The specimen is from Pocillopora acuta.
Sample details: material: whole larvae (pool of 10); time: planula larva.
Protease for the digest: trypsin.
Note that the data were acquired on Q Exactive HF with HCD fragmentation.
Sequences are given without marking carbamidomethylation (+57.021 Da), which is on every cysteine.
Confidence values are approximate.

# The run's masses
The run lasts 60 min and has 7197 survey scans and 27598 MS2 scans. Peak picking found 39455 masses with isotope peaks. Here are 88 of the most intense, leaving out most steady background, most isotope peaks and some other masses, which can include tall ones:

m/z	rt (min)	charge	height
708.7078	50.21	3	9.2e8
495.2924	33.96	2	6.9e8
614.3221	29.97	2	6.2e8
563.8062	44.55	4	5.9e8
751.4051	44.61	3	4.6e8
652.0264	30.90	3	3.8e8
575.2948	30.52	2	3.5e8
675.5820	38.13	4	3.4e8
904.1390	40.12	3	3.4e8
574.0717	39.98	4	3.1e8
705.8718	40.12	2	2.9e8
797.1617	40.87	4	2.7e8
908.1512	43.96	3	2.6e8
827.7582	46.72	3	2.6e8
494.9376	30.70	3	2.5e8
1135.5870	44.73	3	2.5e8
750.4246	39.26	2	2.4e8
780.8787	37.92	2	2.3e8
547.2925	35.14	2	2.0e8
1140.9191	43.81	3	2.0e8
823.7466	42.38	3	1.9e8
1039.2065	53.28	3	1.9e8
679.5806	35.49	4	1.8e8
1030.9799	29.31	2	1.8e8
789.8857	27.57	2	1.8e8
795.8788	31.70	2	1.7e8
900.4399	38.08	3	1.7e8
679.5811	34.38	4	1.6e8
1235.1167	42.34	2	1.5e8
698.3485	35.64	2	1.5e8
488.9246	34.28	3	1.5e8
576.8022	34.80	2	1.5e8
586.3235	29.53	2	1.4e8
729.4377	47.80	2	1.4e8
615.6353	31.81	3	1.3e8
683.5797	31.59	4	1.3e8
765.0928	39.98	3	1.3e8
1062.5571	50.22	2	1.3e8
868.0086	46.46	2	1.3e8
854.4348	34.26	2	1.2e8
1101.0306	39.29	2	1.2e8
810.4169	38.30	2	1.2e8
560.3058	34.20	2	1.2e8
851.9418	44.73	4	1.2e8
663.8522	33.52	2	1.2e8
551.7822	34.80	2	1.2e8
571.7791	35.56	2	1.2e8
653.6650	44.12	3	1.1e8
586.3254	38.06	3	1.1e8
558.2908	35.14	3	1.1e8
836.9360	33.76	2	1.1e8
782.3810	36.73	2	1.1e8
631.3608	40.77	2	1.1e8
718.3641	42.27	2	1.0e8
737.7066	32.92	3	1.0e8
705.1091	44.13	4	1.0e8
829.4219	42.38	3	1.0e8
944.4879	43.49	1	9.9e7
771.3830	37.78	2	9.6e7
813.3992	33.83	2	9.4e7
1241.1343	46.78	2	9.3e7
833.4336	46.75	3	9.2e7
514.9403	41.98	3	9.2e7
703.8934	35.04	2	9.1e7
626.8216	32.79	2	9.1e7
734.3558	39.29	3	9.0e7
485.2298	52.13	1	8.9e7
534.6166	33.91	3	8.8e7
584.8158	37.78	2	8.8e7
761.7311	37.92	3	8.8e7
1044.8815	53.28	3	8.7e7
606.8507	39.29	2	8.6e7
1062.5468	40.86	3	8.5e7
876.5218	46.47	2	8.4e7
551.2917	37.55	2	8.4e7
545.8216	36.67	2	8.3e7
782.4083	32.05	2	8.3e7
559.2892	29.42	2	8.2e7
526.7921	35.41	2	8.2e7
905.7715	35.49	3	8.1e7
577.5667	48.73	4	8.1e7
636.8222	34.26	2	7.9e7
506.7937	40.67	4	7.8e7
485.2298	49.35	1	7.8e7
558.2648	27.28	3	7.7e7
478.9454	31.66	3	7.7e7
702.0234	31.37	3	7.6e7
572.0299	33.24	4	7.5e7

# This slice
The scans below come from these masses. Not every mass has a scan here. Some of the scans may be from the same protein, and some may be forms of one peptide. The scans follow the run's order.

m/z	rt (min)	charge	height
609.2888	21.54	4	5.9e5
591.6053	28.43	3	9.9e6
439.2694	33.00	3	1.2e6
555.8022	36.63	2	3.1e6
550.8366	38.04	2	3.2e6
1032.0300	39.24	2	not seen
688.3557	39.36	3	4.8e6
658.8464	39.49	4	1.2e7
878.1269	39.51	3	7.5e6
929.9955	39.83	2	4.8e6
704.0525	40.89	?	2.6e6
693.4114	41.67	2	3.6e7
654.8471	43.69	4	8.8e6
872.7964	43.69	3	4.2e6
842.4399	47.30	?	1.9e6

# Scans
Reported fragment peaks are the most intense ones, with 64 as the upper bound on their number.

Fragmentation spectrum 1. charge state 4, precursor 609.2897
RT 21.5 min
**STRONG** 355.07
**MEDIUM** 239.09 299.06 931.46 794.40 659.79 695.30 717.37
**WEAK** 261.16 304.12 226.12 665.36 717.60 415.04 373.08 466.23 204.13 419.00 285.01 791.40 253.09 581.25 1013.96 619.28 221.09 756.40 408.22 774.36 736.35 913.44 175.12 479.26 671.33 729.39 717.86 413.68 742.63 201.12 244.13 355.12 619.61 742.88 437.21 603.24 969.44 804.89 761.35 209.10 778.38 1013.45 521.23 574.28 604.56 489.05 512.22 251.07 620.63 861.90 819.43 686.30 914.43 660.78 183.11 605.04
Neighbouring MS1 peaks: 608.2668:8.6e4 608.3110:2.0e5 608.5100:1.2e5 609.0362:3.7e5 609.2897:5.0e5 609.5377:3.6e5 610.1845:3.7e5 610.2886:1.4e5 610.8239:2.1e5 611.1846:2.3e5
Fragment annotation:
a2	201.12
y2-NH3	244.13
y2	261.16
y3	408.22
b7++	413.68
b4	437.21
y8++	466.23
y4	479.26
b10-H2O++	512.22
b10++	521.23
b5	574.28
b17+++	619.28
y17+++	620.63
b12++	659.79
y6	665.36
b13-H2O++	686.30
b13++	695.30
y7	794.40
y16++	861.90
y8-H2O	913.44
y8-NH3	914.43
y8	931.46
b18-NH3++	969.44
b19++	1013.45
b19++ 13C	1013.96
Potential peptides:
1. IDHAHHDGSAYNALHESVAFNK via the M+1 peak 99%
Protein: alkaline phosphatase (pdam_00002061, A0A3M6TXG0, Pocillopora damicornis)

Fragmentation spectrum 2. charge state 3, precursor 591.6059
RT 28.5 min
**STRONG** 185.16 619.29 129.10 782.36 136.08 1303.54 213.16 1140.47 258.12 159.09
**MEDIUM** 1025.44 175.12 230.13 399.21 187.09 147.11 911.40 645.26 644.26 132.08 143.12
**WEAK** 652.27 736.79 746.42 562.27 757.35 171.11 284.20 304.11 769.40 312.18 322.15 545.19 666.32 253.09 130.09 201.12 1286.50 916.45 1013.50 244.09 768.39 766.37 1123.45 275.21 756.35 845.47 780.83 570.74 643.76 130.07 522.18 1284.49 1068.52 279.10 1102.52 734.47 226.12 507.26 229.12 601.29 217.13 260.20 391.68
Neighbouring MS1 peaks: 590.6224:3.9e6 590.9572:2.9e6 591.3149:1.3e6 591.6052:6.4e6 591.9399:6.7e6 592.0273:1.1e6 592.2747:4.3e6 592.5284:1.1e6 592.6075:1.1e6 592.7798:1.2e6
Fragment annotation:
immonium Y	136.08
int. VA-CO	143.12
immonium W	159.09
int. VA	171.11
y1	175.12
a2	185.16
b2	213.16
int. AW-CO	230.13
int. NE	244.09
int. AW	258.12
int. YD	279.10
b3	284.20
y2	312.18
y6++	391.68
y3	399.21
int. YDNE	522.18
y4	562.27
y9++	570.74
y5	619.29
y10-NH3++	643.76
y10++	652.27
y11-NH3++	736.79
y12++	780.83
y6	782.36
y7	911.40
y8	1025.44
y9-NH3	1123.45
y9	1140.47
y10-NH3	1286.50
y10	1303.54
Potential peptides:
1. IVAWYDNEYGYSHR 99%
Protein: Glyceraldehyde-3-phosphate dehydrogenase (PMEA_00016227, A0AAU9X3G9, Pocillopora meandrina)

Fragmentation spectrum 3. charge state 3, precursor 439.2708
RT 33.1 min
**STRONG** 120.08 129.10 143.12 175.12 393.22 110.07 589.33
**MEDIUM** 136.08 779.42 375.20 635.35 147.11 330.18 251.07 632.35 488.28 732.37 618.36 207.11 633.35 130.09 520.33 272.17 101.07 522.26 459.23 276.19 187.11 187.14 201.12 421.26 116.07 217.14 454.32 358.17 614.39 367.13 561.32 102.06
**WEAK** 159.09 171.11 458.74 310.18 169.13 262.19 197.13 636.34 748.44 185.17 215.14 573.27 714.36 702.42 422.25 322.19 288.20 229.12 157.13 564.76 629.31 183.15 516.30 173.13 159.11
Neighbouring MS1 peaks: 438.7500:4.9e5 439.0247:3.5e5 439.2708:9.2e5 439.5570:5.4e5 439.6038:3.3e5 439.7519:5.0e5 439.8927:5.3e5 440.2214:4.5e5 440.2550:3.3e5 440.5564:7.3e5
Fragment annotation:
immonium E	102.06
y1	175.12
y3-NH3	358.17
y3	375.20
y4	488.28
y5	589.33
b6	614.39
y6	702.42
Potential peptides:
1. SKVVSILTLAER 90%
Protein: alkaline phosphatase (pdam_00002061, A0A3M6TXG0, Pocillopora damicornis)

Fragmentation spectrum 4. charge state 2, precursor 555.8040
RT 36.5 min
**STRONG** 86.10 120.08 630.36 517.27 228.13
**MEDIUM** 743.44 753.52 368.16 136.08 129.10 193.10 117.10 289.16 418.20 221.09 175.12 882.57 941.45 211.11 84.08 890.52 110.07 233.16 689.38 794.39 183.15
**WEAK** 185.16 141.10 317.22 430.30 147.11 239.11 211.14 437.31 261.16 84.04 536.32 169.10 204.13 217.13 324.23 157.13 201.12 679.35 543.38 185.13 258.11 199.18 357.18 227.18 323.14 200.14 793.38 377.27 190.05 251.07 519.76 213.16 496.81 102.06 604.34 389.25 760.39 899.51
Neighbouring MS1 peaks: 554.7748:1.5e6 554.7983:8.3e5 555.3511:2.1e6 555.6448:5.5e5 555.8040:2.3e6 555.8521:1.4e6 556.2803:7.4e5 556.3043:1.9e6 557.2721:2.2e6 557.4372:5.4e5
Fragment annotation:
immonium E-H2O	84.04
immonium L/I	86.10
immonium E	102.06
immonium F	120.08
immonium Y	136.08
y1	175.12
int. LV-CO	185.16
a2	193.10
int. LL-CO	199.18
int. LV	213.16
b2	221.09
int. LL	227.18
int. FL-CO	233.16
int. FL	261.16
y3	289.16
b3	368.16
y4	418.20
y5	517.27
y6	630.36
y7	743.44
y8	890.52
Potential peptides:
1. GYFLLVEGGR 90%
Protein: alkaline phosphatase (pdam_00002061, A0A3M6TXG0, Pocillopora damicornis)

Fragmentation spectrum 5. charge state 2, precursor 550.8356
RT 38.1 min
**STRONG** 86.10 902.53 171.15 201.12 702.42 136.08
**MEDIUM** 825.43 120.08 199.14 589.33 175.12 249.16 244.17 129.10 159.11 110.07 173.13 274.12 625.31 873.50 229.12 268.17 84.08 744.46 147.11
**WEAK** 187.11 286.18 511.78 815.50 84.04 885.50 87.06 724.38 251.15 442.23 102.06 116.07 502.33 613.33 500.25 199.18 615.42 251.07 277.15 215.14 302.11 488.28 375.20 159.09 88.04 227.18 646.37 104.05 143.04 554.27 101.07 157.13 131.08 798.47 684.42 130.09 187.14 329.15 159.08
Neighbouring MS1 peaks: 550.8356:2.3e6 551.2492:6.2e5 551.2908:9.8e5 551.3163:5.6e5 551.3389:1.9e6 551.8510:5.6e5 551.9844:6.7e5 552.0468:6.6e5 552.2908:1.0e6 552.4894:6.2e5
Relative to scan 3, the neutral mass is about 215.13 Da lighter. The peaks in common include that scan's y1, y3, y4, y5 and y6.
Fragment annotation:
immonium E-H2O	84.04
immonium L/I	86.10
immonium E	102.06
int. VS-CO	159.11
a2	171.15
int. SI-CO	173.13
y1	175.12
int. VS	187.11
int. LT-CO	187.14
b2	199.14
int. IL-CO	199.18
int. SI	201.12
int. LT	215.14
int. IL	227.18
b3-H2O	268.17
b3	286.18
y3	375.20
y4	488.28
y5	589.33
y6	702.42
y7-NH3	798.47
y7	815.50
y8-NH3	885.50
y8	902.53
Potential peptides:
1. VVSILTLAER 99%
Protein: alkaline phosphatase (pdam_00002061, A0A3M6TXG0, Pocillopora damicornis)

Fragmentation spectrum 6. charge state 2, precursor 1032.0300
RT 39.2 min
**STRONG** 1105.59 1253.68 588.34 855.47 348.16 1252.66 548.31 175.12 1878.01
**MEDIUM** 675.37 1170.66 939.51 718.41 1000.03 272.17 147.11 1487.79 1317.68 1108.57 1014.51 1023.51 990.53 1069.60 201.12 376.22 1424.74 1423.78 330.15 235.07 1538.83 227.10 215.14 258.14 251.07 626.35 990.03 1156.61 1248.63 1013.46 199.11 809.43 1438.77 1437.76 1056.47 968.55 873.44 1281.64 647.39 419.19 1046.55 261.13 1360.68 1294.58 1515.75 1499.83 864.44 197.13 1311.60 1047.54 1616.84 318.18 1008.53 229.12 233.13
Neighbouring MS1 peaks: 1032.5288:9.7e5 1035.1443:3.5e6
Fragment annotation:
y1	147.11
y2-NH3	258.14
b3	318.18
y3	376.22
y5	548.31
y7	718.41
y8	855.47
y16-H2O++	864.44
y16++	873.44
y9	968.55
precursor-CH4SO++	1000.03
precursor-NH3++	1023.51
y10	1069.60
y11	1170.66
y12	1317.68
y14	1487.79
b14	1515.75
y15	1616.84
Potential peptides:
1. FGIEEGLM[+15.9949]TTIHAVTATQK 99%
Protein: Glyceraldehyde-3-phosphate dehydrogenase (PMEA_00016227, A0AAU9X3G9, Pocillopora meandrina)

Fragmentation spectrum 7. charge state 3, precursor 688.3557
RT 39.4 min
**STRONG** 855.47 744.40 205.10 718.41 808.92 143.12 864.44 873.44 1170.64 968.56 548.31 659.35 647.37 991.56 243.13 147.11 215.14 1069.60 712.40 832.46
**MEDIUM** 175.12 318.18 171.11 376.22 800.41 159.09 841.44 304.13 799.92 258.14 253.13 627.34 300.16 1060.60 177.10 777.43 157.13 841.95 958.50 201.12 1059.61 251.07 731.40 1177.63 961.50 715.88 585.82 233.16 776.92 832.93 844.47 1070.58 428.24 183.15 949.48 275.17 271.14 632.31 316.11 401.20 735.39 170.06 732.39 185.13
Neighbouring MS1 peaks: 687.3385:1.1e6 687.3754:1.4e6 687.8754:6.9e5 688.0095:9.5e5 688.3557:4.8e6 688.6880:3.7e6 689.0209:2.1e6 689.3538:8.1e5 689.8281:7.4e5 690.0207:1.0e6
Same neutral mass as scan 6, in a different charge state and at about the same time. Recurring here: that scan's y3, y5, y7, y8, y9, y10, y11 and y16++.
Fragment annotation:
int. GI-CO	143.12
y1	147.11
int. GI	171.11
a2	177.10
int. VT	201.12
b2	205.10
int. TI	215.14
int. IE	243.13
y2-NH3	258.14
y2	275.17
int. GIE	300.16
int. EEG	316.11
b3	318.18
y3	376.22
y8++	428.24
y5	548.31
y11++	585.82
y12-CH4SO++	627.34
y6	647.37
y12++	659.35
y14-CH4SO++	712.40
y13++	715.88
y7	718.41
y14-H2O++	735.39
y14++	744.40
y15-H2O++	799.92
y15-NH3++	800.41
y16-CH4SO++	841.44
y8	855.47
y16-H2O++	864.44
y16++	873.44
y18-H2O++	949.48
y18++	958.50
y9	968.56
y10	1069.60
y11	1170.64
Potential peptides:
1. FGIEEGLM[+15.9949]TTIHAVTATQK 99%
Protein: Glyceraldehyde-3-phosphate dehydrogenase (PMEA_00016227, A0AAU9X3G9, Pocillopora meandrina)

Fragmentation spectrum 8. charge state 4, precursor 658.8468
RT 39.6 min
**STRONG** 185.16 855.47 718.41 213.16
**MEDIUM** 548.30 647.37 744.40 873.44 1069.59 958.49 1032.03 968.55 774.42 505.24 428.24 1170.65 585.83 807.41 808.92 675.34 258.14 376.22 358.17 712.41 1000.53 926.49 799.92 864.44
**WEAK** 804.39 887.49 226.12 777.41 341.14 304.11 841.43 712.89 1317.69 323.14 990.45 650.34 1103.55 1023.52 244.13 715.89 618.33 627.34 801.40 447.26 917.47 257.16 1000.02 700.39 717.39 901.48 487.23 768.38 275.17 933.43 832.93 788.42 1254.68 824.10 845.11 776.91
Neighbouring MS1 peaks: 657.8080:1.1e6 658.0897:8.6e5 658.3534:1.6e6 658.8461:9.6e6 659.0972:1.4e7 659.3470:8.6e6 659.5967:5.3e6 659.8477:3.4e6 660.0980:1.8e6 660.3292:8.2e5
Against scan 6, this peptide measures about 569.31 Da heavier. The peaks in common include scan 6's y5, y7, y8, y9, y10, y11, y12 and y16++. Shifted by that mass: scan 6's b3 to 887.49 (b8 here).
Fragment annotation:
a2	185.16
b2	213.16
int. DK	244.13
y2-H2O	257.16
y2-NH3	258.14
y2	275.17
int. NDK	358.17
y3	376.22
y8++	428.24
y4	447.26
int. NDKF	505.24
y5	548.30
y11++	585.83
y6	647.37
y12-H2O++	650.34
y13++	715.89
b6	717.39
y7	718.41
y14++	744.40
b7	774.42
y15-H2O++	799.92
y22+++	807.41
y15++	808.92
y23+++	845.11
y8	855.47
y16-H2O++	864.44
y16++	873.44
b8	887.49
y18-CH4SO++	926.49
y18++	958.49
y9	968.55
y19-NH3++	1023.52
y19++	1032.03
y10	1069.59
y11	1170.65
y12	1317.69
Potential peptides:
1. VLNDKFGIEEGLM[+15.9949]TTIHAVTATQK 99%
Protein: Glyceraldehyde-3-phosphate dehydrogenase (PMEA_00016227, A0AAU9X3G9, Pocillopora meandrina)

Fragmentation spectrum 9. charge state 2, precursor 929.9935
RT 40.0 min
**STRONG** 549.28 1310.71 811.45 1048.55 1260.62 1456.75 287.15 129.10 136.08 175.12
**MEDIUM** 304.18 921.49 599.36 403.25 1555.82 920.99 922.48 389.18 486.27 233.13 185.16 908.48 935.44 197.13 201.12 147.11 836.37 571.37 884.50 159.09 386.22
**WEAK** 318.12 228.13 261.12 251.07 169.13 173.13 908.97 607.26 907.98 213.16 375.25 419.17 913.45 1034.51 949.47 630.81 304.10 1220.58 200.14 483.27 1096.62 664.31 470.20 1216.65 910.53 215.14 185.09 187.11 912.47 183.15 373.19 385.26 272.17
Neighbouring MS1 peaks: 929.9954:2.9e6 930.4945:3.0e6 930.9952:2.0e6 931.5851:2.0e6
Fragment annotation:
int. VP-CO	169.13
y1	175.12
int. VS	187.11
int. VP	197.13
int. LT	215.14
b2-NH3	287.15
b2	304.18
y2-NH3	318.12
a3	375.25
b3-NH3	386.22
b3	403.25
y3-NH3	419.17
b4-NH3	483.27
y4	549.28
a5	571.37
b5	599.36
y11++	630.81
y5	664.31
b7	811.45
precursor-H2O++	920.99
precursor-H2O++ 13C	921.49
y9	1048.55
b10	1096.62
y11	1260.62
b12	1310.71
y13	1456.75
y14	1555.82
Potential peptides:
1. FRVPVPDVSVVDLTCR 99%
Protein: Glyceraldehyde-3-phosphate dehydrogenase (PMEA_00016227, A0AAU9X3G9, Pocillopora meandrina)

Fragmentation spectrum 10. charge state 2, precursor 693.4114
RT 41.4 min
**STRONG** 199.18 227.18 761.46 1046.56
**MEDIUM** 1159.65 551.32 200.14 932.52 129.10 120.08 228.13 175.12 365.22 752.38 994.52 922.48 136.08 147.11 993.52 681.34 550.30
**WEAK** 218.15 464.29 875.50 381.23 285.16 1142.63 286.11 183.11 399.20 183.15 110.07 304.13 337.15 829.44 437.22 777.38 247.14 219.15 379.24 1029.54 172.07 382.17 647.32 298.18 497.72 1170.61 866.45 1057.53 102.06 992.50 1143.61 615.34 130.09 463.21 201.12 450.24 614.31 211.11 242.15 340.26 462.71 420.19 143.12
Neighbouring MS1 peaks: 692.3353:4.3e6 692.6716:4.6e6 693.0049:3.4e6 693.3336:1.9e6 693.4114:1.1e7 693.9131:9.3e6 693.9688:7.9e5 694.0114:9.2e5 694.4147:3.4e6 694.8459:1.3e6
Fragment annotation:
immonium F	120.08
y1-H2O	129.10
y1-NH3	130.09
y1	147.11
int. NG	172.07
a2	199.18
y2-H2O	200.14
y2-NH3	201.12
y2	218.15
int. VF-CO	219.15
b2	227.18
int. VF	247.14
int. ING	285.16
int. NGN	286.11
int. PIS	298.18
b3	340.26
y3	365.22
y7++	381.23
int. INGN	399.20
y4	464.29
y5	551.32
y7	761.46
y8	875.50
y9	932.52
y10-NH3	1029.54
y10	1046.56
y11-NH3	1142.63
y11	1159.65
Potential peptides:
1. LIINGNPISVFAK 99%
Protein: Glyceraldehyde-3-phosphate dehydrogenase (PMEA_00016227, A0AAU9X3G9, Pocillopora meandrina)
Another precursor seems to contribute: NIKEEYM[+15.9949]SAAGLAMLFDR (3+), giving y1 175.12, b2 228.13, y3 437.22, y4 550.30, b5 614.31, y5 681.34, y6 752.38, b6 777.38, y8 922.48, y9 993.52

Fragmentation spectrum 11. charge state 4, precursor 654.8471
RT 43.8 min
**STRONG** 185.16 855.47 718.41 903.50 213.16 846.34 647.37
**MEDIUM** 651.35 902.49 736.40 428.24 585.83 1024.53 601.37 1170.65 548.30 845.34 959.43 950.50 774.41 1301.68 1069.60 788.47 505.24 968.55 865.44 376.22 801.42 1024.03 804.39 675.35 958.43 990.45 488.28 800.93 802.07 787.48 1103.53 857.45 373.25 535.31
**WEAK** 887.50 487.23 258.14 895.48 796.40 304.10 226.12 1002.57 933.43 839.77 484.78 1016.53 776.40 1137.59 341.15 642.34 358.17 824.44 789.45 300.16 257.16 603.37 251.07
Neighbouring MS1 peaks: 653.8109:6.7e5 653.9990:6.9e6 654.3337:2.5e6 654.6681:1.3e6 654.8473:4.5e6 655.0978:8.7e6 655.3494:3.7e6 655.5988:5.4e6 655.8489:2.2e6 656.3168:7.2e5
Compared with scan 8, the neutral mass is about 16.00 Da lighter. Recurring here: scan 8's y6, y7, y8, y8++, y9, y10, y11 and y11++. Shifted by that mass, divided by the ion's charge: scan 8's y12 to 1301.68, y14++ to 736.40, y15++ to 800.93, y16++ to 865.44, y18++ to 950.50.
Fragment annotation:
a2	185.16
b2	213.16
y2-H2O	257.16
y2-NH3	258.14
int. GIE	300.16
int. NDK	358.17
y3	376.22
y8++	428.24
y9++	484.78
y10++	535.31
y5	548.30
y11++	585.83
y12-H2O++	642.34
y6	647.37
y12++	651.35
y7	718.41
y14++	736.40
b7	774.41
y15++	800.93
y15++ 13C	801.42
y22+++	802.07
y23+++	839.77
y8	855.47
y16++	865.44
b8	887.50
y18++	950.50
y9	968.55
b9	1016.53
y19++	1024.03
y19++ 13C	1024.53
y10	1069.60
y11	1170.65
y12	1301.68
Potential peptides:
1. VLNDKFGIEEGLMTTIHAVTATQK 99%
Protein: Glyceraldehyde-3-phosphate dehydrogenase (PMEA_00016227, A0AAU9X3G9, Pocillopora meandrina)
Another precursor seems to contribute: GHYTEGAELVDSVLDVVR (3+), giving y3 373.25, y4 488.28, y5 601.37, b8 845.34, y8 902.49, b9 958.43

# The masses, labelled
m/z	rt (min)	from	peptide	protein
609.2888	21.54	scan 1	IDHAHHDGSAYNALHESVAFNK via the M+1 peak	alkaline phosphatase (A0A3M6TXG0)
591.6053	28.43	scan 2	IVAWYDNEYGYSHR	Glyceraldehyde-3-phosphate dehydrogenase (A0AAU9X3G9)
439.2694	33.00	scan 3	SKVVSILTLAER	alkaline phosphatase (A0A3M6TXG0)
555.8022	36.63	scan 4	GYFLLVEGGR	alkaline phosphatase (A0A3M6TXG0)
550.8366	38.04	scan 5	VVSILTLAER	alkaline phosphatase (A0A3M6TXG0)
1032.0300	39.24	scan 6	FGIEEGLM[+15.9949]TTIHAVTATQK	Glyceraldehyde-3-phosphate dehydrogenase (A0AAU9X3G9)
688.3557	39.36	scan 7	FGIEEGLM[+15.9949]TTIHAVTATQK	Glyceraldehyde-3-phosphate dehydrogenase (A0AAU9X3G9)
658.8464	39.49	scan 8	VLNDKFGIEEGLM[+15.9949]TTIHAVTATQK	Glyceraldehyde-3-phosphate dehydrogenase (A0AAU9X3G9)
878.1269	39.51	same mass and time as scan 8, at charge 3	VLNDKFGIEEGLM[+15.9949]TTIHAVTATQK	Glyceraldehyde-3-phosphate dehydrogenase (A0AAU9X3G9)
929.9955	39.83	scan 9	FRVPVPDVSVVDLTCR	Glyceraldehyde-3-phosphate dehydrogenase (A0AAU9X3G9)
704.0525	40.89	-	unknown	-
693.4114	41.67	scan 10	LIINGNPISVFAK	Glyceraldehyde-3-phosphate dehydrogenase (A0AAU9X3G9)
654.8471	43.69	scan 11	VLNDKFGIEEGLMTTIHAVTATQK	Glyceraldehyde-3-phosphate dehydrogenase (A0AAU9X3G9)
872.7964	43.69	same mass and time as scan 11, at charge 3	VLNDKFGIEEGLMTTIHAVTATQK	Glyceraldehyde-3-phosphate dehydrogenase (A0AAU9X3G9)
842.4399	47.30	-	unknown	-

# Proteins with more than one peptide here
- Scans 1, 3, 4 and 5: 4 peptides of alkaline phosphatase (pdam_00002061, A0A3M6TXG0, Pocillopora damicornis). These scans cover residues 146-157 and 336-367 of its 547 residues.
- Scans 2, 6, 7, 8, 9, 10 and 11: 5 peptides of Glyceraldehyde-3-phosphate dehydrogenase (PMEA_00016227, A0AAU9X3G9, Pocillopora meandrina). These scans cover residues 66-78, 162-185, 232-247 and 310-323 of its 335 residues.